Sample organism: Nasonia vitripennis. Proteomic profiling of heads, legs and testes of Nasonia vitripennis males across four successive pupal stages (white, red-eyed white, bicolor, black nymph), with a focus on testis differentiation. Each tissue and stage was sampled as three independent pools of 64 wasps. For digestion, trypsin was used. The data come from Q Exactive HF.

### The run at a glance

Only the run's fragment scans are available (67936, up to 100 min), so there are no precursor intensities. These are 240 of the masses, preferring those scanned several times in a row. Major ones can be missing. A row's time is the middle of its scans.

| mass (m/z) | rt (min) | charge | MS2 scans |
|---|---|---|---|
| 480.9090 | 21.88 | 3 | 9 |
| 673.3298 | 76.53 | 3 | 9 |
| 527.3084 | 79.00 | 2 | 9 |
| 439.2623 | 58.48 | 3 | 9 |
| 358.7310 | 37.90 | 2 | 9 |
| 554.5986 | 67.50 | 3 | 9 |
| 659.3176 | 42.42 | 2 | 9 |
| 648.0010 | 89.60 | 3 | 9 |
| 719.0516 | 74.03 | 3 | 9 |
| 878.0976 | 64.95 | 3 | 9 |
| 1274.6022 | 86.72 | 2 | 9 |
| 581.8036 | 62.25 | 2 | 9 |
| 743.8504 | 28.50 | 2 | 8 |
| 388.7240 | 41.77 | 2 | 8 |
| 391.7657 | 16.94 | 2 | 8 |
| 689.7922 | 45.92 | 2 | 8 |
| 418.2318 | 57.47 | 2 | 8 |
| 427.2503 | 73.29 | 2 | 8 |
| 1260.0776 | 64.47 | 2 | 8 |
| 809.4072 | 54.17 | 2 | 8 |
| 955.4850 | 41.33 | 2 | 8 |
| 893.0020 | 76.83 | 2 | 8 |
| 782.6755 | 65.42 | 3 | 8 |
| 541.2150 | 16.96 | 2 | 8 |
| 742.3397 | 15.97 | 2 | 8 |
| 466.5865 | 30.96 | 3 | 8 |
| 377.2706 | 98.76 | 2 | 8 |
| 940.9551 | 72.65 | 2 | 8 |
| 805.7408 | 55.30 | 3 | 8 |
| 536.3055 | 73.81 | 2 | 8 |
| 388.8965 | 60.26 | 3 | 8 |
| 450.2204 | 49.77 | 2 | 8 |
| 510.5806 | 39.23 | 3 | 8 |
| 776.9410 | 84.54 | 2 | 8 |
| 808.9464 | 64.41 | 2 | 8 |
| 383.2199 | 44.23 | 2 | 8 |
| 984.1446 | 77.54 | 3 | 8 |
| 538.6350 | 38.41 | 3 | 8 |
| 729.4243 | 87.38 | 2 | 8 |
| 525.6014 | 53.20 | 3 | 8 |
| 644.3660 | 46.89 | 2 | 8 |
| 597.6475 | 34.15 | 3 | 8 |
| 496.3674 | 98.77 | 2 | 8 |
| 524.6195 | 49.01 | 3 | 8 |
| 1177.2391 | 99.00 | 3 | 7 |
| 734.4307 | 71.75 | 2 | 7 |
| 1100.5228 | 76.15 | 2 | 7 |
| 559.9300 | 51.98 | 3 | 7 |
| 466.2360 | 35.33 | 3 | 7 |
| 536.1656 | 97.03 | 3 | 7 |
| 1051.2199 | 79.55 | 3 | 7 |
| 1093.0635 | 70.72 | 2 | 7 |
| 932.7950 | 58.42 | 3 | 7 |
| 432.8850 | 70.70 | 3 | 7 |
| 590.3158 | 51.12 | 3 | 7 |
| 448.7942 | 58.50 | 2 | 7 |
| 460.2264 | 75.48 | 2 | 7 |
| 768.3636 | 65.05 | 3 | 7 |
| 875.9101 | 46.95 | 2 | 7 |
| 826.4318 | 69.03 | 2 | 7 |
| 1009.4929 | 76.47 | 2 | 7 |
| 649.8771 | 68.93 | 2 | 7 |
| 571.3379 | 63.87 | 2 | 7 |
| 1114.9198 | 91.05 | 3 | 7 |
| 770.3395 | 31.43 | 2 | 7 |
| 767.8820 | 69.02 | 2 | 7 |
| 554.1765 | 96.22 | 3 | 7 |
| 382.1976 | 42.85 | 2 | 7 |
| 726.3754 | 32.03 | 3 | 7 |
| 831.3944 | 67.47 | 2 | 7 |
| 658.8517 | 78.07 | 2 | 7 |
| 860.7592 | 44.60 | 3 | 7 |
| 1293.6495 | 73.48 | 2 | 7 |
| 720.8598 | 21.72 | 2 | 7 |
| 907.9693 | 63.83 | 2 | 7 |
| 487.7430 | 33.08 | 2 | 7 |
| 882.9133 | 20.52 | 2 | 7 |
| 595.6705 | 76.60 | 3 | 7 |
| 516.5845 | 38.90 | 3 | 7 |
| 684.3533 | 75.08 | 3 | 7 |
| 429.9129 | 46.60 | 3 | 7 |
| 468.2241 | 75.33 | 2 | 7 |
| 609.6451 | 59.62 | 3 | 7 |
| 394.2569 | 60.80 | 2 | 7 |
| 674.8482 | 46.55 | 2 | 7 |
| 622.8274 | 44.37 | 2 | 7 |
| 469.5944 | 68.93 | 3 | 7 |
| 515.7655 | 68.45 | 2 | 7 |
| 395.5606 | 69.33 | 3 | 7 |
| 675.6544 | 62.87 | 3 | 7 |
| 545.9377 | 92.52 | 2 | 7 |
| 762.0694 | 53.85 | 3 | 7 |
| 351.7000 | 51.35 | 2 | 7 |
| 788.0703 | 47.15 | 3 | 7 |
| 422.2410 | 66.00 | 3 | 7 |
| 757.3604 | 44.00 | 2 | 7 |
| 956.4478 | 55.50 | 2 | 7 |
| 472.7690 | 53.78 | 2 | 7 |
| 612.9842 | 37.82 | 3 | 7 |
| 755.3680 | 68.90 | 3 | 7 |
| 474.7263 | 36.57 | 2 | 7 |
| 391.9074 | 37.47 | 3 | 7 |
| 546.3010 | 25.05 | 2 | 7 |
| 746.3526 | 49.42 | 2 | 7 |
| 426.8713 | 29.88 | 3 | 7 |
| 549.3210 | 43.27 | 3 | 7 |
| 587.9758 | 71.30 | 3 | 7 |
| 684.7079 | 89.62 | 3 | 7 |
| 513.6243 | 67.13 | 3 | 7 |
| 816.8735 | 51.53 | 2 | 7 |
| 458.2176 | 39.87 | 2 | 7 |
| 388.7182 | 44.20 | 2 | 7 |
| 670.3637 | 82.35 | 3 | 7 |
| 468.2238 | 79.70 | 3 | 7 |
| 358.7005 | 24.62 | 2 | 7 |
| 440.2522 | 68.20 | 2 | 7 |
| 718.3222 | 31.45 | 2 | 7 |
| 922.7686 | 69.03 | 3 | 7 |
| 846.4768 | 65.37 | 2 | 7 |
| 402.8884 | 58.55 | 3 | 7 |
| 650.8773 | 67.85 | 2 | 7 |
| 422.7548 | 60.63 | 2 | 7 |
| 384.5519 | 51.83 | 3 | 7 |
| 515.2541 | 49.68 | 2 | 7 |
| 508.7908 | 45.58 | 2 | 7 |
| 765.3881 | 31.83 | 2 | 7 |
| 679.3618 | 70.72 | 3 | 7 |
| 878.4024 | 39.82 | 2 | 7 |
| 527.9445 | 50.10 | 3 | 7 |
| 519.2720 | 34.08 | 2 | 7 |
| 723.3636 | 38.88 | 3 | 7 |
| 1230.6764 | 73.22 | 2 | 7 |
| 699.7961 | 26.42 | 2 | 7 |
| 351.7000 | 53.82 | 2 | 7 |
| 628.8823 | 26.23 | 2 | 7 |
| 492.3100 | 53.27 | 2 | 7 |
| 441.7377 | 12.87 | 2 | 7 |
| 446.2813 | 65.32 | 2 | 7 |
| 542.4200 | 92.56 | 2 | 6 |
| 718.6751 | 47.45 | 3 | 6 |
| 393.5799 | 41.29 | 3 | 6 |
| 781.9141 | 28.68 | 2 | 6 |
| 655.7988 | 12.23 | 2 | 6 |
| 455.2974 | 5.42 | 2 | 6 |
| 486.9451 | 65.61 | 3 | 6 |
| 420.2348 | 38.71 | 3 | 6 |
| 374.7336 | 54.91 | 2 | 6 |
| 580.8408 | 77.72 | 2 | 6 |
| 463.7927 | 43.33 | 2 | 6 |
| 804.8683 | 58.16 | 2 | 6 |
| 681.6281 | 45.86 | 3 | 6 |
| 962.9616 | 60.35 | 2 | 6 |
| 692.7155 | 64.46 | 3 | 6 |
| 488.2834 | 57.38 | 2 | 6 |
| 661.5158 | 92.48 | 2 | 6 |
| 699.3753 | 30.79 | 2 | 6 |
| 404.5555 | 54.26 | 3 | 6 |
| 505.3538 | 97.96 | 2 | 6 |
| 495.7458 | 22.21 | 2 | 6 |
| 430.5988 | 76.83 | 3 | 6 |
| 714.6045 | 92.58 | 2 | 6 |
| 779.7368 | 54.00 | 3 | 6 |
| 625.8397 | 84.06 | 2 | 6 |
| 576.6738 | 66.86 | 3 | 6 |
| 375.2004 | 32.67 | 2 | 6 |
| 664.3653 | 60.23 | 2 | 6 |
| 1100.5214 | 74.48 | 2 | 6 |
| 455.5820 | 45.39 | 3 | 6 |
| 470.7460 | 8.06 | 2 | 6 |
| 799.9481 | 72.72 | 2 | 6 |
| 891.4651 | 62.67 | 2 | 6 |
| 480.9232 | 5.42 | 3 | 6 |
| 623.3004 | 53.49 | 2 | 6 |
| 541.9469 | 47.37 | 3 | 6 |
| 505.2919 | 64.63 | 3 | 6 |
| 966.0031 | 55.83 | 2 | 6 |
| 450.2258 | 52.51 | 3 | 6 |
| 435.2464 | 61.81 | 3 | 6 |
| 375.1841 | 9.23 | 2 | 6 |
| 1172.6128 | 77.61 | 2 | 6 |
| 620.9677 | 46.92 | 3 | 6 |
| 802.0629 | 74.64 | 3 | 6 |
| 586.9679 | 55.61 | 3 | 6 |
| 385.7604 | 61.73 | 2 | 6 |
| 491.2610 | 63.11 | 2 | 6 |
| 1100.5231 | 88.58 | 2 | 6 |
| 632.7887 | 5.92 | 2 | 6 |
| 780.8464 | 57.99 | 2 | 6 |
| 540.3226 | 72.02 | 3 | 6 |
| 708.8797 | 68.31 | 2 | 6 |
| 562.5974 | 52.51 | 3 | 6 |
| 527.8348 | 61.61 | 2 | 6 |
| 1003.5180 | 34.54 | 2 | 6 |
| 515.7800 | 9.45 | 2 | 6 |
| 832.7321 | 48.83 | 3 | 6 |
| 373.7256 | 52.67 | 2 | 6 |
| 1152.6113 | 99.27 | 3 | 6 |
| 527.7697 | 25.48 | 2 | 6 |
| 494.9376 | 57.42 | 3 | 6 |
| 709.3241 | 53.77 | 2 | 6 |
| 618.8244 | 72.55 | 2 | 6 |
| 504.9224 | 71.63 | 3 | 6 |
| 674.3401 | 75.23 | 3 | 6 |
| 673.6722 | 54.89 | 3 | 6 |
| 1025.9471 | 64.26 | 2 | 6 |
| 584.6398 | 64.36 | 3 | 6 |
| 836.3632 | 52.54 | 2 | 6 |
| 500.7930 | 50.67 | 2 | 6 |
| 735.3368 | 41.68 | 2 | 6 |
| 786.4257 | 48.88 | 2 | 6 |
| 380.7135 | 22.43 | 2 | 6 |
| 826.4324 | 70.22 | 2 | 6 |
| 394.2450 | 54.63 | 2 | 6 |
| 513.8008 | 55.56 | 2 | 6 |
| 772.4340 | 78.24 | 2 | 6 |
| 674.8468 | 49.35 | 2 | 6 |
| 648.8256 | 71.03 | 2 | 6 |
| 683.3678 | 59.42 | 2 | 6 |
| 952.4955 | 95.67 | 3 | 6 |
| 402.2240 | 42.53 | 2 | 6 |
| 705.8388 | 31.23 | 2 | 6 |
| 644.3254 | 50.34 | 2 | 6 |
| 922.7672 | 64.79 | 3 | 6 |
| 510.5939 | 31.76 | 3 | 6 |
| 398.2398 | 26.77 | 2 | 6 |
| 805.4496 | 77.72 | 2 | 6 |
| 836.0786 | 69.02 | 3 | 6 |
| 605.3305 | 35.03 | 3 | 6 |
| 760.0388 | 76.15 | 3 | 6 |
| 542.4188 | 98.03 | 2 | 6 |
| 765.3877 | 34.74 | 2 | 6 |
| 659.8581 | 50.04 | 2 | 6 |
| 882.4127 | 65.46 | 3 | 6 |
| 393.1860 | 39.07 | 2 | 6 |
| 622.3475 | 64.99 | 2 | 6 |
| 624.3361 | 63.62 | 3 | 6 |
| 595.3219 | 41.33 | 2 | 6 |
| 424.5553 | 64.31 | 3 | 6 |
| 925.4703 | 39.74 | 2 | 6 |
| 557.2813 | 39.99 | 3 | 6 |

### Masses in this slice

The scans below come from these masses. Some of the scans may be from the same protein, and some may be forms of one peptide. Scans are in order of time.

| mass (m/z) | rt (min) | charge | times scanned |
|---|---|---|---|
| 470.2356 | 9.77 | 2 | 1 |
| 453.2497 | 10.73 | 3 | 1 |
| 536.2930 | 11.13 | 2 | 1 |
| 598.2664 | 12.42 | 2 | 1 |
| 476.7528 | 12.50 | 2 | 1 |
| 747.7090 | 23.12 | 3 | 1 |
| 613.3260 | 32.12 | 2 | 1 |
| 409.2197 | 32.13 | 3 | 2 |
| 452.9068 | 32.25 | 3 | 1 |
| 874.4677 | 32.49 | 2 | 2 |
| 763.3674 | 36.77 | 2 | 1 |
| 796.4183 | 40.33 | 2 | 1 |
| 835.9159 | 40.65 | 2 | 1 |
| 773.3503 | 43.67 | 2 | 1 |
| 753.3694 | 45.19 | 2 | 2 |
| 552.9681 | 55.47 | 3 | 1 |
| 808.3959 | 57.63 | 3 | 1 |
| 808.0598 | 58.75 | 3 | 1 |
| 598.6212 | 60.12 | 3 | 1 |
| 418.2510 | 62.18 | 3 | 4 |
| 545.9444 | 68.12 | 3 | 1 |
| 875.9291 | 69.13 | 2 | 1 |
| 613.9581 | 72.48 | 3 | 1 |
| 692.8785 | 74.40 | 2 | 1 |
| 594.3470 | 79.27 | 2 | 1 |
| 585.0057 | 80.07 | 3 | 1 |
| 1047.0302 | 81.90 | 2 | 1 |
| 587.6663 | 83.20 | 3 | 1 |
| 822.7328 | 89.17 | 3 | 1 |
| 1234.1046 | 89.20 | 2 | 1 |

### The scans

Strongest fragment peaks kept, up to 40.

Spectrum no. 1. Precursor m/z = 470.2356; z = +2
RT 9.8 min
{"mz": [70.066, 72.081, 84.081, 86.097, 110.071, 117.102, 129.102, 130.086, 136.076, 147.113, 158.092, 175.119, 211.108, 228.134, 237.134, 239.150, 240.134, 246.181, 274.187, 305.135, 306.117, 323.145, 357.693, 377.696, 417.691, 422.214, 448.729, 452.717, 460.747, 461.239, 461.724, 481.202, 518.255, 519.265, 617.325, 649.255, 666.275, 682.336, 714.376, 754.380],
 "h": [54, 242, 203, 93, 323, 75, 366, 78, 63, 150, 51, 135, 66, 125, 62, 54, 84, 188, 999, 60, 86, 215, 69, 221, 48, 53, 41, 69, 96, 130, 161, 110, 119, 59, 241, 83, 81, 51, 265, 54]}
Fragment assignments: y1 +R = 175.119, y2 +V = 274.187, y4 +ED = 518.255, y5 +V = 617.325, y6 +H = 754.380, y6++ = 377.696, b3 +ANH = 323.145, b4 +V = 422.214, b3-H2O = 305.135, b3-NH3 = 306.117, b6-NH3 = 649.255, a2 = 158.092, p-NH3++ = 461.724, internal HV = 237.134, internal HVED = 481.202, Imm-V = 72.081, Imm-H = 110.071
Plausible peptides:
- ANHVEDVR	almost certain, 99%

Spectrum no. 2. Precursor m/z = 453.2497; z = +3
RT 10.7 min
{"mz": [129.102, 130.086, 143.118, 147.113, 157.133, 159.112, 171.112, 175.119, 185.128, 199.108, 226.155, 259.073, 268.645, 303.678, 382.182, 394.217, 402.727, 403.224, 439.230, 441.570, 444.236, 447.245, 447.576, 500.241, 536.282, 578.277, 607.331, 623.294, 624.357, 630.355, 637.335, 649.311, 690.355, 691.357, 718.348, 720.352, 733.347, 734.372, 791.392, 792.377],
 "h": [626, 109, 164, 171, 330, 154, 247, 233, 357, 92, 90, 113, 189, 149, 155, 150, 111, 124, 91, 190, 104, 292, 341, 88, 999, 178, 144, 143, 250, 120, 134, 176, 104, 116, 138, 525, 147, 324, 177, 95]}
Fragment assignments: y1 +R = 175.119, y3 +TY = 439.230, y4 +P = 536.282, y4++ = 268.645, y5 +T = 637.335, b5 = 624.357, b3-NH3 = 382.182, b5-NH3 = 607.331, b5-H2O++ = 303.678, b7-H2O++ = 402.727, p-H2O+++ = 447.245, p-NH3+++ = 447.576, internal PT-CO = 171.112, internal PT = 199.108, internal PK = 226.155
Plausible peptides:
- QNRPKPTPTYR	almost certain, 99%

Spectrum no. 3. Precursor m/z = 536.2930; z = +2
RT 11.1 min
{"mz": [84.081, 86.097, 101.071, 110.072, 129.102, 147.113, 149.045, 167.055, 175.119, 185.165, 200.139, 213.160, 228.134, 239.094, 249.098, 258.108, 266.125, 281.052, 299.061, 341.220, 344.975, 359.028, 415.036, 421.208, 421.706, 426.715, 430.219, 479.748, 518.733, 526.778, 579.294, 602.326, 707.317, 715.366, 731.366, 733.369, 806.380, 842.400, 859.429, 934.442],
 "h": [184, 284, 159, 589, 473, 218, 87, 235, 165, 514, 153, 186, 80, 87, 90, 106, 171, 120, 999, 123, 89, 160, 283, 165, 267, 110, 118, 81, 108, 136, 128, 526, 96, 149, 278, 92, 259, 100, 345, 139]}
Fragment assignments: y1 +K = 147.113, y5 = 602.326, y6 +E = 731.366, y7 +Q = 859.429, y7++ = 430.219, y8++ +V = 479.748, b2 +LV = 213.160, b3 +Q = 341.220, y1-H2O = 129.102, y7-NH3 = 842.400, y7-H2O++ = 421.208, y7-NH3++ = 421.706, a2 = 185.165, Imm-K-NH3 = 84.081, Imm-L/I = 86.097, Imm-Q = 101.071
Plausible peptides:
- LVQEPSRDK	almost certain, 99%

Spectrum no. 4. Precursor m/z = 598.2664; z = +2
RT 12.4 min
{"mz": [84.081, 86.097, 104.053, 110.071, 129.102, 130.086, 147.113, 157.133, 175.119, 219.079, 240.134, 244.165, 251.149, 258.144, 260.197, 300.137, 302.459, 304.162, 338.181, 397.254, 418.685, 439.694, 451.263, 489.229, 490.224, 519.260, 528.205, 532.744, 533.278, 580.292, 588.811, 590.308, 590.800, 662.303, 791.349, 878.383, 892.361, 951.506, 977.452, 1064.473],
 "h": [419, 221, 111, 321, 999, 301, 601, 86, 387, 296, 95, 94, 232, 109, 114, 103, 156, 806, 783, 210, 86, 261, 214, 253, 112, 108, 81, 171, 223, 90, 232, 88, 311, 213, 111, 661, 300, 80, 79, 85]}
Fragment assignments: y1 +R = 175.119, y2 +E = 304.162, y5 +KDD = 662.303, y6 +E = 791.349, y7 +S = 878.383, y7++ = 439.694, y8 +V = 977.452, y8++ = 489.229, y9 +S = 1064.473, y9++ = 532.744, b2 +MS = 219.079, b8 = 892.361, b3-H2O = 300.137, Imm-K-NH3 = 84.081, Imm-M = 104.053
Plausible peptides:
- MSVSEKDDER	almost certain, 99%

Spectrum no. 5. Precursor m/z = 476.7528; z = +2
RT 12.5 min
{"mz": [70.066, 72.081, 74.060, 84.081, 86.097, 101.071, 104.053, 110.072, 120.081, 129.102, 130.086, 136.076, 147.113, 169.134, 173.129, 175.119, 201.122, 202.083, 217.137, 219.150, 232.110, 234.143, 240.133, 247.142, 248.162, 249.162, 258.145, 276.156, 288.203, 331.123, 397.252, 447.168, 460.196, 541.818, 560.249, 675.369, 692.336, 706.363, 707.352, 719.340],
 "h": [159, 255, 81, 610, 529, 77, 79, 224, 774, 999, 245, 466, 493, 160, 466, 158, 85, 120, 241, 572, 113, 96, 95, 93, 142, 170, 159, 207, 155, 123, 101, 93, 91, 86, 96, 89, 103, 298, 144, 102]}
Fragment assignments: y1 +K = 147.113, y3 +HI = 397.252, y6 +DGH = 706.363, b2 +FV = 247.142, y1-H2O = 129.102, y1-NH3 = 130.086, a2 = 219.150, Imm-V = 72.081, Imm-K-NH3 = 84.081, Imm-L/I = 86.097, Imm-H = 110.072, Imm-F = 120.081
Plausible peptides:
- FVDGHHIK	highly likely, 90%

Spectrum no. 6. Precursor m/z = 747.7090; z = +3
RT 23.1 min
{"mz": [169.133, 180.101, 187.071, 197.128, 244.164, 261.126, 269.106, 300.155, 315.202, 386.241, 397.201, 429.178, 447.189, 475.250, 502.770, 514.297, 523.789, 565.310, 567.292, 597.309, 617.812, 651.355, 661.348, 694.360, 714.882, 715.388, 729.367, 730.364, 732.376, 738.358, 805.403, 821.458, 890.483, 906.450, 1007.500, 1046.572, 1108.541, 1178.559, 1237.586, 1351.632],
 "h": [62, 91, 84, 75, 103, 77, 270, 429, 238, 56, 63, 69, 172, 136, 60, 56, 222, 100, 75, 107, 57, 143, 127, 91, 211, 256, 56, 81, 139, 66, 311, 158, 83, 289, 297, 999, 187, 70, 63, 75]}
Fragment assignments: y4 = 475.250, y6 +SV = 661.348, y8 +GS = 805.403, y9 +T = 906.450, y10 +T = 1007.500, y11 +T = 1108.541, y12 +E = 1237.586, y13 +N = 1351.632, b2 +MH = 269.106, b3 +K = 397.201, b6 +PVT = 694.360, b8 +PV = 890.483, b9++ +N = 502.770, b10++ +E = 567.292, b11++ +T = 617.812, y7-H2O = 730.364, b14-H2O++ = 738.358
Plausible peptides:
- MHKPVTPVNETTTGSSVAQEK	almost certain, 99%
Probably mixed in: GEIM(ox)PQGLHQAPAK, charge 2, m/z 746.88; its peaks: b2 = 187.071, b3 = 300.155, y3 = 315.202, y4 = 386.241, b4 = 447.189, y5 = 514.297, y6 = 651.355, y8 = 821.458, y10 = 1046.572, b11 = 1178.559

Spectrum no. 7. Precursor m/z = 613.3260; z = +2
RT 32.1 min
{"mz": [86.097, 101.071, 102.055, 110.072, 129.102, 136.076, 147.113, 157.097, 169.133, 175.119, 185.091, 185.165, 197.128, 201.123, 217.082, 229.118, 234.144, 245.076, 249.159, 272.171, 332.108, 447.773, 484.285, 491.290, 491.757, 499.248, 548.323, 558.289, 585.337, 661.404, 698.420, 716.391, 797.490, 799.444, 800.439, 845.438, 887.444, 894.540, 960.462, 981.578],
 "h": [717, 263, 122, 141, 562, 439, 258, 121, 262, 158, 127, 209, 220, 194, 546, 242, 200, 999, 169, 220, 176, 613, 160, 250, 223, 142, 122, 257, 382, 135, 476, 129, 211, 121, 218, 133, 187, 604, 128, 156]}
Fragment assignments: y1 +K = 147.113, y2 +S = 234.144, y4 +HI = 484.285, y5 +T = 585.337, y6 +I = 698.420, y7 +V = 797.490, y8 +P = 894.540, y8++ = 447.773, y9 +S = 981.578, y9++ = 491.290, b2 +DE = 245.076, b3 +S = 332.108, y1-H2O = 129.102, a2 = 217.082, internal SP-CO = 157.097, internal PV-CO = 169.133, internal SP = 185.091, internal PV = 197.128, internal IS = 201.123, internal PVITHI = 661.404, Imm-L/I = 86.097, Imm-E = 102.055, Imm-H = 110.072
Plausible peptides:
- DESPVITHISK	almost certain, 99%

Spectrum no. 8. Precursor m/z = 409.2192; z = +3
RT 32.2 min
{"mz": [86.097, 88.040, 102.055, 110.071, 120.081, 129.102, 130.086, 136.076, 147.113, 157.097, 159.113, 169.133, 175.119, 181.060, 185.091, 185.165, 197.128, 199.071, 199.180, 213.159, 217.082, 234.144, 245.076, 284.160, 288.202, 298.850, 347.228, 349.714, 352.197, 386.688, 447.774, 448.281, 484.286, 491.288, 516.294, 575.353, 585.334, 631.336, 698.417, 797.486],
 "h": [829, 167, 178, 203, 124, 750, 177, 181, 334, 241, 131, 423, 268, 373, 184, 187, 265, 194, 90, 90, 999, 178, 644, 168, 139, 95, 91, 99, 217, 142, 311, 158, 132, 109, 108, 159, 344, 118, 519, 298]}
Same neutral mass as scan 7, at another charge and at about the same time. Recurring here: that scan's y1, y2, y4, y5, y6, y7, y8++ and y9++.
Fragment assignments: y1 +K = 147.113, y2 +S = 234.144, y3 +I = 347.228, y4 +H = 484.286, y5 +T = 585.334, y6 +I = 698.417, y6++ = 349.714, y7 +V = 797.486, y8++ +P = 447.774, y8+++ = 298.850, y9++ +S = 491.288, b2 +DE = 245.076, y1-H2O = 129.102, y1-NH3 = 130.086, a1 = 88.040, a2 = 217.082, internal SP-CO = 157.097, internal PV-CO = 169.133, internal SP = 185.091, internal VI-CO = 185.165, internal PV = 197.128, internal VI = 213.159, internal SPV = 284.160, internal ITH = 352.197, Imm-L/I = 86.097, Imm-E = 102.055, Imm-H = 110.071
Plausible peptides:
- DESPVITHISK	almost certain, 99%

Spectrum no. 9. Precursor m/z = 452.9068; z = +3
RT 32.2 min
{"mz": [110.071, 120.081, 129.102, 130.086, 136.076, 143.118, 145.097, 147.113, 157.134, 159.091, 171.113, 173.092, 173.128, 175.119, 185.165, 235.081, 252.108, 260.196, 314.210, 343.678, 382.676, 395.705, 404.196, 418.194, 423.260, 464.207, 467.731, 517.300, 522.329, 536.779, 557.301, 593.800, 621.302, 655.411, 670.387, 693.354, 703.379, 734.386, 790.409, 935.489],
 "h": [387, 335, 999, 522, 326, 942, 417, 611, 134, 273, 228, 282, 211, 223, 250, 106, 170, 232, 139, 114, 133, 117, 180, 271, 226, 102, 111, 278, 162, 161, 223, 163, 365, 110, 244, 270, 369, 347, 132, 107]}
Fragment assignments: y1 +K = 147.113, y2 +L = 260.196, y3 +Y = 423.260, y4 +V = 522.329, y7 +EFH = 935.489, y8++ +H = 536.779, y9++ +N = 593.800, b2 +AV = 171.113, b7++ = 418.194, b8++ +V = 467.731, y1-H2O = 129.102, y1-NH3 = 130.086, b4-H2O = 404.196, a2 = 143.118, internal NH = 252.108, Imm-H = 110.071, Imm-F = 120.081, Imm-Y = 136.076
Plausible peptides:
- AVNHEFHVYLK	almost certain, 99%

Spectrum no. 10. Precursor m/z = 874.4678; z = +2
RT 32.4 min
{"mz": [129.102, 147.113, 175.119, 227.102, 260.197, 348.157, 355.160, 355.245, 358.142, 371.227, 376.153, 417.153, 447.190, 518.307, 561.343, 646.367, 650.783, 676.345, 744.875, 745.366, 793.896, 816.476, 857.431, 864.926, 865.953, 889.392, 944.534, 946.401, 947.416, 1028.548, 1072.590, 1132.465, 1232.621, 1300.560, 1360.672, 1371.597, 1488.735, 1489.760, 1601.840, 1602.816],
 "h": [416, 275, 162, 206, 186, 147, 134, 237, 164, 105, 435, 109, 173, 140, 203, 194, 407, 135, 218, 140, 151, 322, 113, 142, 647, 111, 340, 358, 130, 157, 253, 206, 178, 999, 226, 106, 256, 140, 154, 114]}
Fragment assignments: y1 +K = 147.113, y2 +I = 260.197, y5 +C(cam)QQ = 676.345, b3 +RVV = 355.245, b4 +Y = 518.307, b5 +Q = 646.367, b7 +GL = 816.476, b8 +Q = 944.534, b9 +Q = 1072.590, b10 +C(cam) = 1232.621, b11 +Q = 1360.672, b12 +Q = 1488.735, b12++ = 744.875, y1-H2O = 129.102, y3-NH3 = 371.227, p-NH3++ = 865.953, internal QQC(cam) = 417.153
Plausible peptides:
- RVVYQGLQQC(cam)QQIK	almost certain, 99%

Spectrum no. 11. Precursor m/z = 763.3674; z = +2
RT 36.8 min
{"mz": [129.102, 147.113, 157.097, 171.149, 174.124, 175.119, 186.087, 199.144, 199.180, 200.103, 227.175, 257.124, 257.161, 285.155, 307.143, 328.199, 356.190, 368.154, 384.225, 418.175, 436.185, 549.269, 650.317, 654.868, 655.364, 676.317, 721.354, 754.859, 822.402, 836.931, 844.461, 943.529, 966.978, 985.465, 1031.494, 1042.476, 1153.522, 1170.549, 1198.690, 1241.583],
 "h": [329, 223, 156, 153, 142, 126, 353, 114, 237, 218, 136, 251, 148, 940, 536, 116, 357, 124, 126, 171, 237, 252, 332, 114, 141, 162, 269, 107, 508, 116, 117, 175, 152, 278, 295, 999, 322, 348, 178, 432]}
Fragment assignments: y1 +K = 147.113, y2 +C(cam) = 307.143, y3 +E = 436.185, y4 +L = 549.269, y5 +T = 650.317, y6 +A = 721.354, y7 +T = 822.402, y8 +Y = 985.465, y10 +QG = 1170.549, y11 +A = 1241.583, b2 +VG = 157.097, b3 +Q = 285.155, b4 +A = 356.190, y3-H2O = 418.175, y10-NH3 = 1153.522, y12-H2O++ = 676.317, a2 = 129.102, a3 = 257.161, a4 = 328.199, p-NH3++ = 754.859, internal GQ = 186.087, internal QA = 200.103, internal GQA = 257.124
Plausible peptides:
- VGQAQGYTATLEC(cam)K	almost certain, 99%

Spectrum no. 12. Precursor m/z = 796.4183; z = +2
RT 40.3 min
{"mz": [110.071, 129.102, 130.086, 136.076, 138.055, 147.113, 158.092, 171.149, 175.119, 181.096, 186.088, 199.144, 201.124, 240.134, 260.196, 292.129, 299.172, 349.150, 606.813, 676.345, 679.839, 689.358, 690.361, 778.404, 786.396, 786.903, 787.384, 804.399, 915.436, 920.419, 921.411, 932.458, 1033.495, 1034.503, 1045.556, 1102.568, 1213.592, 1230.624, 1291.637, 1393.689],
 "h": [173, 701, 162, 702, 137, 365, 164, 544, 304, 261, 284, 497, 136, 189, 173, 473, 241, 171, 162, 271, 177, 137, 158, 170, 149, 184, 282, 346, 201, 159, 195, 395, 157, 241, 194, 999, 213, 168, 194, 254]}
Against scan 10, this peptide measures about 156.10 Da lighter. The peaks in common include scan 10's y1, y2 and y5. Moved by the same mass: that scan's b3 to 199.144 (b2 here).
Fragment assignments: y1 +K = 147.113, y2 +I = 260.196, y5 +C(cam)QQ = 676.345, y6 +Q = 804.399, y7 +Q = 932.458, y9 +GL = 1102.568, y10 +Q = 1230.624, y11 +Y = 1393.689, b2 +VV = 199.144, y1-H2O = 129.102, y1-NH3 = 130.086, y6-NH3 = 787.384, y7-NH3 = 915.436, y10-NH3 = 1213.592, a2 = 171.149, internal QG-CO = 158.092, internal QG = 186.088, internal YQ = 292.129, internal QGL = 299.172, internal YQG = 349.150, Imm-Y = 136.076
Plausible peptides:
- VVYQGLQQC(cam)QQIK	almost certain, 99%

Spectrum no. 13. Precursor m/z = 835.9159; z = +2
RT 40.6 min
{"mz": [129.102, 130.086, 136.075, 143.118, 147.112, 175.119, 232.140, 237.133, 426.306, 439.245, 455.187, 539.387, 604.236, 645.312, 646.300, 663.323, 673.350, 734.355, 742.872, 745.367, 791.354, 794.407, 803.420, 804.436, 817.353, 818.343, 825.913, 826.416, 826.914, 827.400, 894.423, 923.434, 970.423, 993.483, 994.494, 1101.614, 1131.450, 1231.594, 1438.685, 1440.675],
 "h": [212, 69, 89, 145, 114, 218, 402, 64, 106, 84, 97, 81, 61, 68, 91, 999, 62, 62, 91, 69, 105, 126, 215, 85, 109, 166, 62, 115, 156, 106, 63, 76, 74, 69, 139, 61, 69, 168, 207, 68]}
Fragment assignments: no ion series assigned
Plausible peptides: not identified

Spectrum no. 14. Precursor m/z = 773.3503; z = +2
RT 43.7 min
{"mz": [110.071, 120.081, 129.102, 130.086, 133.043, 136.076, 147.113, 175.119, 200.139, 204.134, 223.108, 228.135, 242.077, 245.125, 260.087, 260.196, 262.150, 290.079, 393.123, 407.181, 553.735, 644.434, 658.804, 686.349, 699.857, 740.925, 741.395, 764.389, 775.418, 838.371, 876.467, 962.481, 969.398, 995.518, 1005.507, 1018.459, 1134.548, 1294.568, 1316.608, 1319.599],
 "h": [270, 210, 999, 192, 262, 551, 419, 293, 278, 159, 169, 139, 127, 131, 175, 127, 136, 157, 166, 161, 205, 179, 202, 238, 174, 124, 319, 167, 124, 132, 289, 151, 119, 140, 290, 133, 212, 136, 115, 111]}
Fragment assignments: no ion series assigned
Plausible peptides: no confident match

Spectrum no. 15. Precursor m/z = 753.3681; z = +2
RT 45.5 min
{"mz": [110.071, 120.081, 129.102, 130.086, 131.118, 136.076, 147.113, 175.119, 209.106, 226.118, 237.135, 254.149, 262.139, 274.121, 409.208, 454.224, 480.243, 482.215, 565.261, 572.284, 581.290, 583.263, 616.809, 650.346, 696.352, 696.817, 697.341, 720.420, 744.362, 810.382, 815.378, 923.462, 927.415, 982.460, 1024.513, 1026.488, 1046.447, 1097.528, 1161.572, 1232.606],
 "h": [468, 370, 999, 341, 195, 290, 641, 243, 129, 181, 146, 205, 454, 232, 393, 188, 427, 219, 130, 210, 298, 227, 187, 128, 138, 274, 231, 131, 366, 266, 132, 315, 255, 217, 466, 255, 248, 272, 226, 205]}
Fragment assignments: y1 +K = 147.113, y2 +D = 262.139, y3 +F = 409.208, y4 +A = 480.243, y6 +AV = 650.346, y7 +C(cam) = 810.382, y8 +I = 923.462, y9 +T = 1024.513, y10 +H = 1161.572, y10++ = 581.290, y11 +A = 1232.606, y11++ = 616.809, y12++ +C(cam) = 696.817, b2 +LC(cam) = 274.121, b4 +AH = 482.215, b5 +T = 583.263, b6 +I = 696.352, b8 +C(cam)A = 927.415, b9 +V = 1026.488, b10 +A = 1097.528, y1-H2O = 129.102, y1-NH3 = 130.086, y10-H2O++ = 572.284, b5-H2O = 565.261, a4 = 454.224, p-H2O++ = 744.362, Imm-H = 110.071, Imm-F = 120.081
Plausible peptides:
- LC(cam)AHTIC(cam)AVAFDK	almost certain, 99%

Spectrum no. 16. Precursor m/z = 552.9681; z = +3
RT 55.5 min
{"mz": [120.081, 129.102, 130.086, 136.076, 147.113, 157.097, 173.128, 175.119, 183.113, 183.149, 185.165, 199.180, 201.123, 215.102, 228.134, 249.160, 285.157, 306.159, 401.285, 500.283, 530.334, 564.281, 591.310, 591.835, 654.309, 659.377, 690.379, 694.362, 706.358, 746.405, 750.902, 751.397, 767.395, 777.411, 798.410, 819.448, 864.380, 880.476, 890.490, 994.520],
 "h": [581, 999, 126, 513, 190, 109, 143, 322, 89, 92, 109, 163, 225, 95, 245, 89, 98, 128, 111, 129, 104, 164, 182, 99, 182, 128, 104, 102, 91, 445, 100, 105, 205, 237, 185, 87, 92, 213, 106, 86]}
Fragment assignments: y1 +R = 175.119, y3 +LI = 401.285, y4 +E = 530.334, y5 +E = 659.377, y6 +S = 746.405, y12++ = 694.362, y13++ +L = 750.902, b2 +GV = 157.097, b8 = 798.410, b11++ +LSE = 564.281, a2 = 129.102, y13++ iso1 = 751.397
Plausible peptides:
- GVLGKDNNLSEELIR	almost certain, 99%

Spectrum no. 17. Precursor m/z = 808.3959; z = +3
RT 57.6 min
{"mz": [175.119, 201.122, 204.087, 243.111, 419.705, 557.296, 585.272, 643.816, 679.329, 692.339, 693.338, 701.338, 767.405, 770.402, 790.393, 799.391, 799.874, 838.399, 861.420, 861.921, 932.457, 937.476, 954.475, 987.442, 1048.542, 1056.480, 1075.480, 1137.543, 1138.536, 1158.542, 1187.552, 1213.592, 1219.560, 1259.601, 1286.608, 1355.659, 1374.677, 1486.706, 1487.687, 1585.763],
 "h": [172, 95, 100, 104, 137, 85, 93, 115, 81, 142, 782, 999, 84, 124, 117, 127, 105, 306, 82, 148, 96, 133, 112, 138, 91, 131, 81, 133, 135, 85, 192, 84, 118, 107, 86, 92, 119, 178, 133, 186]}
Fragment assignments: y1 +R = 175.119, y6 = 701.338, y7 +H = 838.399, y7++ = 419.705, y8 +V = 937.476, y10 +AE = 1137.543, b9 = 987.442, b11 +SL = 1187.552, b12 +V = 1286.608, b12++ = 643.816, b13++ +A = 679.329, b14 +E = 1486.706, b15 +V = 1585.763, b16++ +H = 861.921, b11-H2O++ = 585.272, internal SL = 201.122
Plausible peptides:
- DREGLEATDSLVAEVHPSPNMR	highly likely, 90%

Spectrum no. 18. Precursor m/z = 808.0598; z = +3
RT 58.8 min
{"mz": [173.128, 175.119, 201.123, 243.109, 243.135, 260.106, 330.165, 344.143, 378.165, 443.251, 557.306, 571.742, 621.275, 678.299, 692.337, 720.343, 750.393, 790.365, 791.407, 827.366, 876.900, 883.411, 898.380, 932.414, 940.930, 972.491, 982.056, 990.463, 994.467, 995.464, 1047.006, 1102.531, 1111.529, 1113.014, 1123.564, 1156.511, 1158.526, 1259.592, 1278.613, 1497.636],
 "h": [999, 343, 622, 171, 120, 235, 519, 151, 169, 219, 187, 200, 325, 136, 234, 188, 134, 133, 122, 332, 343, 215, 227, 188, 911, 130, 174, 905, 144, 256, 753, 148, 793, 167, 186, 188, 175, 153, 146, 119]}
Fragment assignments: no ion series assigned
Plausible peptides: unknown

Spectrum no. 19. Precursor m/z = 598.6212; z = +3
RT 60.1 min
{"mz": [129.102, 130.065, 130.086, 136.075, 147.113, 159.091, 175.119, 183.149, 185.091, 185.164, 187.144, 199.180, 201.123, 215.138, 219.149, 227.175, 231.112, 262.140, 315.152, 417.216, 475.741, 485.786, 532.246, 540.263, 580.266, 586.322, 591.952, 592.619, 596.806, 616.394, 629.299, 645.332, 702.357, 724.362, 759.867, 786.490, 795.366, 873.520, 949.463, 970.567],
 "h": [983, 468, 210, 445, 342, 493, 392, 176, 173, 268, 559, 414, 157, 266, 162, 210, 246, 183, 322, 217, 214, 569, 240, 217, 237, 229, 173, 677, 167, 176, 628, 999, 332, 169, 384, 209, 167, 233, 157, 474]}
Fragment assignments: y1 +R = 175.119, y3 +NQ = 417.216, y5 +RE = 702.357, y7++ +TF = 475.741, y8++ +E = 540.263, y9++ +L = 596.806, y10++ +P = 645.332, y12++ +DN = 759.867, p-H2O+++ = 592.619
Plausible peptides:
- QFDNPLETFRENQR	almost certain, 99%

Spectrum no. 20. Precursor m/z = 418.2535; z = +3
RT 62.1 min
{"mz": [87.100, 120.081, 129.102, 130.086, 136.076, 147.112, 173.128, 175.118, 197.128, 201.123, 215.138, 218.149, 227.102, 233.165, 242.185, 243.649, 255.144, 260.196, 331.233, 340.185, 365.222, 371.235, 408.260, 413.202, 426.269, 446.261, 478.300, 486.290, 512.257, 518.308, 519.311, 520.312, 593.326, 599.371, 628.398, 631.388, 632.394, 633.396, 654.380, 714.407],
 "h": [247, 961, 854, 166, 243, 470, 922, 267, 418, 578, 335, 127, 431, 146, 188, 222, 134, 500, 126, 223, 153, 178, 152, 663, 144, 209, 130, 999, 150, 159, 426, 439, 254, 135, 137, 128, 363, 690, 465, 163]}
Fragment assignments: y1 +K = 147.112, y2 +I = 260.196, y4 +PE = 486.290, y4++ = 243.649, y5 +L = 599.371, y6 +D = 714.407, b2 +KI = 242.185, b4 +PS = 426.269, b6 +LD = 654.380, y1-H2O = 129.102, y1-NH3 = 130.086, b4-H2O = 408.260, internal LPE = 340.185, internal PSLD = 413.202
Plausible peptides:
- KIPSLDLPEIK	almost certain, 99%

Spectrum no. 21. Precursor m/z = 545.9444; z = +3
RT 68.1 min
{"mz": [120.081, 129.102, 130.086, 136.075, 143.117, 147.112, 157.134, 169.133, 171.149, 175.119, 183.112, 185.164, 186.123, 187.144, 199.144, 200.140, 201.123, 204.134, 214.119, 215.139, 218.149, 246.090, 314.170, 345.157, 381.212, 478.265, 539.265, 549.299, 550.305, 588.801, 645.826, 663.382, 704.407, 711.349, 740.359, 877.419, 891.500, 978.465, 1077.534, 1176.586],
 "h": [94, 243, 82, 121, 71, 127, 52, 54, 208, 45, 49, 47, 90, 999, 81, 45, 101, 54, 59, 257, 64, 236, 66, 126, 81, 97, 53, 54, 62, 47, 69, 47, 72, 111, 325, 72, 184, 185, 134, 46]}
Fragment assignments: y1 +K = 147.112, y2 +A = 218.149, y3 +Y = 381.212, y6 +PFD = 740.359, y7 +H = 877.419, y8 +T = 978.465, y9 +V = 1077.534, y9++ = 539.265, y10++ +V = 588.801, y11++ +N = 645.826, y12++ +M = 711.349, b2 +TL = 215.139, y1-H2O = 129.102, y1-NH3 = 130.086, y2-H2O = 200.140, y2-NH3 = 201.123, a2 = 187.144, internal VV-CO = 171.149, internal NV-CO = 186.123, internal VV = 199.144, internal NV = 214.119, internal MN = 246.090, internal MNV = 345.157, Imm-F = 120.081, Imm-Y = 136.075
Plausible peptides:
- TLMNVVTHPFDYAK	almost certain, 99%

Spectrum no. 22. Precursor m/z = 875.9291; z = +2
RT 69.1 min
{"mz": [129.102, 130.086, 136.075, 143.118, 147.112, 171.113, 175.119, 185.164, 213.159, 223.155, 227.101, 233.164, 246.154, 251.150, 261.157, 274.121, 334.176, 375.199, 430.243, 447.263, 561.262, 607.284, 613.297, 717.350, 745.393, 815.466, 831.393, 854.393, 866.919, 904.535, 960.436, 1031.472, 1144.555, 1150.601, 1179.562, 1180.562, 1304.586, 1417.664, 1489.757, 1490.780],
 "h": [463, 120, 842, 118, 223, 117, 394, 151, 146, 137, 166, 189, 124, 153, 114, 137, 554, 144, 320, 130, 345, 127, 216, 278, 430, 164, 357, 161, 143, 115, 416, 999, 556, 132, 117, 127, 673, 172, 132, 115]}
Fragment assignments: y1 +R = 175.119, y2 +A = 246.154, y3 +E = 375.199, y5 +GE = 561.262, y7 +GV = 717.350, y8 +N = 831.393, y9 +E = 960.436, y10 +A = 1031.472, y11 +I = 1144.555, y12 +C(cam) = 1304.586, y13 +L = 1417.664, b2 +GL = 171.113, b3 +Y = 334.176, b4 +L = 447.263, b5 +C(cam) = 607.284, a2 = 143.118, p-H2O++ = 866.919, internal LC(cam) = 274.121, Imm-Y = 136.075
Plausible peptides:
- GLYLC(cam)IAENGVGEEAR	almost certain, 99%

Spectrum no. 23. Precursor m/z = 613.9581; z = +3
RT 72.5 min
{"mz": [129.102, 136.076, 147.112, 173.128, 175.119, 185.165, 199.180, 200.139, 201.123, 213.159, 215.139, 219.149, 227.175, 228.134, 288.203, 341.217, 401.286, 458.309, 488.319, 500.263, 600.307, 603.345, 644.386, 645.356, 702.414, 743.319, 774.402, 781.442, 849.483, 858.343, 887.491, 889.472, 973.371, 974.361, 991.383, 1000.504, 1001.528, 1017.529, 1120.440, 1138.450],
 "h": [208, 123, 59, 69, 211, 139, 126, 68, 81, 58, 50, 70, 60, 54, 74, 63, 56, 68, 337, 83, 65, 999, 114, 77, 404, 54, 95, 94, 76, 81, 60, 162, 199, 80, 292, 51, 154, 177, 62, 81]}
Fragment assignments: y1 +R = 175.119, y2 +L = 288.203, y3 +L = 401.286, y4 +S = 488.319, y5 +D = 603.345, y6 +V = 702.414, y7 +F = 849.483, b9 = 991.383, b10 +F = 1138.450, b7-H2O = 743.319, b8-H2O = 858.343, b9-H2O = 973.371, b9-NH3 = 974.361, b10-H2O = 1120.440, internal SL-CO = 173.128, internal LL-CO = 199.180, internal AK = 200.139, internal SL = 201.123, internal LL = 227.175
Plausible peptides:
- ETAKTDDDDFVDSLLR	highly likely, 90%

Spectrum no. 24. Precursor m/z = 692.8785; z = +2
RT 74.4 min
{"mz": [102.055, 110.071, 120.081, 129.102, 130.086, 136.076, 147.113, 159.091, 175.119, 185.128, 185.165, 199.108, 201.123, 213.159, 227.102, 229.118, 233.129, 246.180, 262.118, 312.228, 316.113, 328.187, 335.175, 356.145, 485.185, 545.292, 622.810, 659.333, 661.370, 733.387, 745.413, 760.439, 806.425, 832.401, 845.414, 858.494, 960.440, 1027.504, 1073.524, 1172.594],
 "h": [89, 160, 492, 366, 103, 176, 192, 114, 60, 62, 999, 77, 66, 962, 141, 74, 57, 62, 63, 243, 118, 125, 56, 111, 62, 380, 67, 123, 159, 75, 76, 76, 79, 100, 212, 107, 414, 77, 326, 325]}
Fragment assignments: y1 +K = 147.113, y2 +V = 246.180, y5 +PDS = 545.292, y6 +N = 659.333, y7 +W = 845.414, y8 +D = 960.440, y9 +I = 1073.524, y10 +V = 1172.594, b2 +VI = 213.159, b3 +V = 312.228, y1-H2O = 129.102, y1-NH3 = 130.086, a2 = 185.165, internal ID-CO = 201.123, internal ID = 229.118, internal VID = 328.187, Imm-W = 159.091
Plausible peptides:
- VIVIDWNPDSVK	almost certain, 99%

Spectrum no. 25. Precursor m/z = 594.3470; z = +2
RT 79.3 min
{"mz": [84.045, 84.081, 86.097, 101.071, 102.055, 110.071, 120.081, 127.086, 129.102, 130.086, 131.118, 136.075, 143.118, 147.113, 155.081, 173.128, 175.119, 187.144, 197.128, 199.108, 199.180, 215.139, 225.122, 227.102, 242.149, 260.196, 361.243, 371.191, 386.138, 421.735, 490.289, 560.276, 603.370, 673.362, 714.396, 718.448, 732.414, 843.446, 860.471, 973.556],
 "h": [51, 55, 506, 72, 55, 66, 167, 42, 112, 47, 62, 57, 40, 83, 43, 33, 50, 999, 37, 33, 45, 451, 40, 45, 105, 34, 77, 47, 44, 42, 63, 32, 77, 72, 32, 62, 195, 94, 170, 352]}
Fragment assignments: y1 +K = 147.113, y2 +L = 260.196, y3 +T = 361.243, y4 +E = 490.289, y5 +I = 603.370, y6 +E = 732.414, y7 +Q = 860.471, y8 +L = 973.556, b2 +TI = 215.139, y1-H2O = 129.102, y1-NH3 = 130.086, y6-H2O = 714.396, y7-NH3 = 843.446, y7-H2O++ = 421.735, b2-H2O = 197.128, a2 = 187.144, internal LQ = 242.149, internal LQE = 371.191, Imm-E-H2O = 84.045, Imm-K-NH3 = 84.081, Imm-L/I = 86.097, Imm-Q = 101.071, Imm-E = 102.055
Plausible peptides:
- TILQEIETLK	almost certain, 99%

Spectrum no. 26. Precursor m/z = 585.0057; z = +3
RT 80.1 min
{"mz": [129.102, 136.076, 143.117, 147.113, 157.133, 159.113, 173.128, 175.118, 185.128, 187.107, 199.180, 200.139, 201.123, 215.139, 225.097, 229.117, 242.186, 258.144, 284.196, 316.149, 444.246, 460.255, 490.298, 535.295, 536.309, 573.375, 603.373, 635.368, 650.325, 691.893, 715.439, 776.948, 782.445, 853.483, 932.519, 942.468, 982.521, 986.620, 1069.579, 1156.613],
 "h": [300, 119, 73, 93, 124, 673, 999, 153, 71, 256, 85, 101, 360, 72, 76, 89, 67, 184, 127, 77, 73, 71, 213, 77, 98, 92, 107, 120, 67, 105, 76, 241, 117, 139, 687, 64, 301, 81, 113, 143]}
Fragment assignments: y1 +R = 175.118, y5 = 573.375, y8 +PFD = 932.519, y9 +H = 1069.579, y9++ = 535.295, y10 +S = 1156.613, y12++ +IL = 691.893, y14++ +GI = 776.948, b2 +TV = 201.123, b3 +G = 258.144, a2 = 173.128, internal SV-CO = 159.113, internal SV = 187.107, internal SH = 225.097, internal GII = 284.196
Plausible peptides:
- TVGIILSHPFDVISVR	almost certain, 99%

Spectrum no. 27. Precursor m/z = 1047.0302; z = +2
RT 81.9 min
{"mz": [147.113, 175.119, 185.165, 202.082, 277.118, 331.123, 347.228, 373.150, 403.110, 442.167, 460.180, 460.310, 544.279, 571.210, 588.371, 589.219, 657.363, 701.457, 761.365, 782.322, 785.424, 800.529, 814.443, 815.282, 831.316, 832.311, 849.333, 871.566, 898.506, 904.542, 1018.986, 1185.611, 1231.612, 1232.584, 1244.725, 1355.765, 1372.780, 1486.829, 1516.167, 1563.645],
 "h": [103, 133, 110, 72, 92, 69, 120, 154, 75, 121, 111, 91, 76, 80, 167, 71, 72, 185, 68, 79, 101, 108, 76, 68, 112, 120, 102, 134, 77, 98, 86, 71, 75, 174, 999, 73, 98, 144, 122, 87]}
Fragment assignments: y1 +K = 147.113, y3 +TV = 347.228, y4 +L = 460.310, y5 +Q = 588.371, y6 +I = 701.457, y7 +V = 800.529, y8 +A = 871.566, y11 +PEF = 1244.725, y12 +Q = 1372.780, y13 +N = 1486.829, b2 +EF = 277.118, b7 = 849.333, y12-NH3 = 1355.765, b3-H2O = 373.150, b4-H2O = 460.180, b5-H2O = 589.219, b7-H2O = 831.316, b7-NH3 = 832.311, internal NS = 202.082, internal NSE = 331.123, internal PEFAV = 544.279, internal PEFAVI = 657.363
Plausible peptides:
- EFNSENQPEFAVIQLTVK	almost certain, 99%

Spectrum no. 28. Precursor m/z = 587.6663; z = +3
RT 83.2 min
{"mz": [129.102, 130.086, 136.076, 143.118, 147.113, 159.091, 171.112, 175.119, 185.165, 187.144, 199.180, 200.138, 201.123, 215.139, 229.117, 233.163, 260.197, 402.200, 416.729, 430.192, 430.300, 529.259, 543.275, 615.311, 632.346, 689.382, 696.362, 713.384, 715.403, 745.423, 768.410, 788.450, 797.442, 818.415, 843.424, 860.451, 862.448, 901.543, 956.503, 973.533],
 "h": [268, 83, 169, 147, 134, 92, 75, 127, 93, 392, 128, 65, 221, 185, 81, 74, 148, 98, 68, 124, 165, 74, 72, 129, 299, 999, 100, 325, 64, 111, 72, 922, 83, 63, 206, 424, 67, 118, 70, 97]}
Fragment assignments: y1 +K = 147.113, y2 +I = 260.197, y3++ +L = 187.144, y4 +G = 430.300, y7 +GSD = 689.382, y8 +V = 788.450, b2 +DI = 229.117, b6 = 713.384, b7 +F = 860.451, b8 +L = 973.533, y1-H2O = 129.102, y1-NH3 = 130.086, b6-NH3 = 696.362, b7-NH3 = 843.424, b8-NH3 = 956.503, a2 = 201.123, internal GL-CO = 143.118, internal GL = 171.112
Plausible peptides:
- DIKLENFLVGSDGLIK	almost certain, 99%

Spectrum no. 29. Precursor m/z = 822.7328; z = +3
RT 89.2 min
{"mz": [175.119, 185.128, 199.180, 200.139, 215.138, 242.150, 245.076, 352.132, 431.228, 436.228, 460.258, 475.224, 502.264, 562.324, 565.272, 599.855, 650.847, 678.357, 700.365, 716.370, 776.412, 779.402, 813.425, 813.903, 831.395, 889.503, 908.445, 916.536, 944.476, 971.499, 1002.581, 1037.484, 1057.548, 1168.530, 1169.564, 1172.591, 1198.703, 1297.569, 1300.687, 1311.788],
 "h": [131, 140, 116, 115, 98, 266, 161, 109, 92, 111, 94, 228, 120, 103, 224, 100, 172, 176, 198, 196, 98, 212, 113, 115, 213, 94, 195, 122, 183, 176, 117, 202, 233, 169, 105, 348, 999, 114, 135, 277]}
Fragment assignments: y1 +R = 175.119, y3 +NF = 436.228, y4 +E = 565.272, y5 +L = 678.357, y6 +T = 779.402, y7 +E = 908.445, y8 +E = 1037.484, y9 +M = 1168.530, y10 +E = 1297.569, b2 +LQ = 242.150, internal TLEM = 475.224, internal PLFGS = 502.264
Plausible peptides:
- LQPDPLFGSTLEMEETLENFR	almost certain, 99%
Probably mixed in: ALYGMVASFTILPVLLVDKSEAK, charge 3, m/z 822.46; its peaks: b2 = 185.128, y7 = 776.412, y8 = 889.503, y9 = 1002.581, y11 = 1198.703, y12 = 1311.788

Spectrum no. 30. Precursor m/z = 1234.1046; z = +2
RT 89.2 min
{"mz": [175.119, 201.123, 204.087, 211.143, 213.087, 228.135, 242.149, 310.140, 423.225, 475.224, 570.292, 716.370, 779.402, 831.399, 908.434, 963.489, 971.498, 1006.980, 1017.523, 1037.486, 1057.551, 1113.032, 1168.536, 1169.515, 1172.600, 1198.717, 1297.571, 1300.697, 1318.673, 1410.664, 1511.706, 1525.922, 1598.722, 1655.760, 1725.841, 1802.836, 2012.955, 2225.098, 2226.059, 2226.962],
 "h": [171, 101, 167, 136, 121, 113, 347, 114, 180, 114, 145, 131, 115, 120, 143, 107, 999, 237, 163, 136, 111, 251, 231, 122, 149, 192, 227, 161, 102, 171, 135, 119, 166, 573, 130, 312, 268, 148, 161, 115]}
Fragment assignments: y1 +R = 175.119, y6 = 779.402, y7 +E = 908.434, y8 +E = 1037.486, y9 +M = 1168.536, y10 +E = 1297.571, y11 +L = 1410.664, y12 +T = 1511.706, y13 +S = 1598.722, y14 +G = 1655.760, y15 +F = 1802.836, y17 +PL = 2012.955, y17++ = 1006.980, y19++ +PD = 1113.032, b2 +LQ = 242.149, internal PL = 211.143, internal PD = 213.087, internal PDP = 310.140, internal PDPL = 423.225, internal TLEM = 475.224, internal PDPLF = 570.292
Plausible peptides:
- LQPDPLFGSTLEMEETLENFR at M+1	almost certain, 99%

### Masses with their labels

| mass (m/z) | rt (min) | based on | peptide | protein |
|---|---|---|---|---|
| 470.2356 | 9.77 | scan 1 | ANHVEDVR | Cyclin-G-associated kinase (A0A7M7LMT1) |
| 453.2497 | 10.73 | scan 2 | QNRPKPTPTYR | Dystroglycan 1 (A0A7M7QWC8) |
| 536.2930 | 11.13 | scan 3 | LVQEPSRDK | Mitochondrial import inner membrane translocase subunit TIM50 (A0A7M6UCF6) |
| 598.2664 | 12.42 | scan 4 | MSVSEKDDER | Dystroglycan 1 (A0A7M7QWC8) |
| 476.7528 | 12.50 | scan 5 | FVDGHHIK | Mitochondrial import inner membrane translocase subunit TIM50 (A0A7M6UCF6) |
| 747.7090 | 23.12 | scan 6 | MHKPVTPVNETTTGSSVAQEK | Cyclin-G-associated kinase (A0A7M7LMT1) |
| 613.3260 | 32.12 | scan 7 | DESPVITHISK | Ig-like domain-containing protein (A0A7M7G251) |
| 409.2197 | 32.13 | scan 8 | DESPVITHISK | Ig-like domain-containing protein (A0A7M7G251) |
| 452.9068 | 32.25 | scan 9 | AVNHEFHVYLK | Dystroglycan 1 (A0A7M7QWC8) |
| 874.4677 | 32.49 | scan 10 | RVVYQGLQQC(cam)QQIK | Dystroglycan 1 (A0A7M7QWC8) |
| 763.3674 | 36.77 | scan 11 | VGQAQGYTATLEC(cam)K | Ig-like domain-containing protein (A0A7M7G251) |
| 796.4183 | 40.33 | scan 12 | VVYQGLQQC(cam)QQIK | Dystroglycan 1 (A0A7M7QWC8) |
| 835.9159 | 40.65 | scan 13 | unknown | - |
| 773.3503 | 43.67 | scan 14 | unknown | - |
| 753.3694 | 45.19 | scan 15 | LC(cam)AHTIC(cam)AVAFDK | Uncharacterized protein (A0A7M7G3F3) |
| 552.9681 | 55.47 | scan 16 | GVLGKDNNLSEELIR | Dystroglycan 1 (A0A7M7QWC8) |
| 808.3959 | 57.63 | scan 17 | DREGLEATDSLVAEVHPSPNMR | Dystroglycan 1 (A0A7M7QWC8) |
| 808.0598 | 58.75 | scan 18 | unknown | - |
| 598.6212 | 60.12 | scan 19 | QFDNPLETFRENQR | Mitochondrial import inner membrane translocase subunit TIM50 (A0A7M6UCF6) |
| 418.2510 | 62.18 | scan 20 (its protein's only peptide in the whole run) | KIPSLDLPEIK | PIPK domain-containing protein (A0A7M7H541) (rests on one peptide) |
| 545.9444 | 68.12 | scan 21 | TLMNVVTHPFDYAK | Uncharacterized protein (A0A7M7G3F3) |
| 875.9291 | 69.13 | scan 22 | GLYLC(cam)IAENGVGEEAR | Ig-like domain-containing protein (A0A7M7G251) |
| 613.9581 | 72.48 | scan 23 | ETAKTDDDDFVDSLLR | Ig-like domain-containing protein (A0A7M7G251) |
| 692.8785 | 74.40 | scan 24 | VIVIDWNPDSVK | Mitochondrial import inner membrane translocase subunit TIM50 (A0A7M6UCF6) |
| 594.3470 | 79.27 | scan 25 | TILQEIETLK | Cyclin-G-associated kinase (A0A7M7LMT1) |
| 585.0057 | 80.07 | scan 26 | TVGIILSHPFDVISVR | Uncharacterized protein (A0A7M7G3F3) |
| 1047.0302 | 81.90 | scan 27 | EFNSENQPEFAVIQLTVK | Dystroglycan 1 (A0A7M7QWC8) |
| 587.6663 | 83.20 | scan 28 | DIKLENFLVGSDGLIK | Cyclin-G-associated kinase (A0A7M7LMT1) |
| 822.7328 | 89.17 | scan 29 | LQPDPLFGSTLEMEETLENFR | Cyclin-G-associated kinase (A0A7M7LMT1) |
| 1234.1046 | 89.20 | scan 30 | LQPDPLFGSTLEMEETLENFR at M+1 | Cyclin-G-associated kinase (A0A7M7LMT1) |

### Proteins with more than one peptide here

- Scans 1, 6, 25, 28, 29 and 30: 5 peptides of Cyclin-G-associated kinase (100123915, A0A7M7LMT1). These scans cover residues 79-88, 170-185, 463-470, 763-783 and 1041-1061 of its 1205 residues.
- Scans 2, 4, 9, 10, 12, 16, 17 and 27: 8 peptides of Dystroglycan 1 (A0A7M7QWC8). These scans cover residues 842-852, 949-962, 1054-1075, 1153-1185, 1250-1259 and 1337-1347 of its 1355 residues.
- Scans 3, 5, 19 and 24: 4 peptides of Mitochondrial import inner membrane translocase subunit TIM50 (A0A7M6UCF6). These scans cover residues 167-175, 268-275, 287-298 and 346-359 of its 392 residues.
- Scans 7, 8, 11, 22 and 23: 4 peptides of Ig-like domain-containing protein (100118902, A0A7M7G251). These scans cover residues 28-38, 205-220, 240-253 and 274-289 of its 330 residues.
- Scans 15, 21 and 26: 3 peptides of Uncharacterized protein (100117246, A0A7M7G3F3). These scans cover residues 34-47, 100-112 and 153-168 of its 329 residues.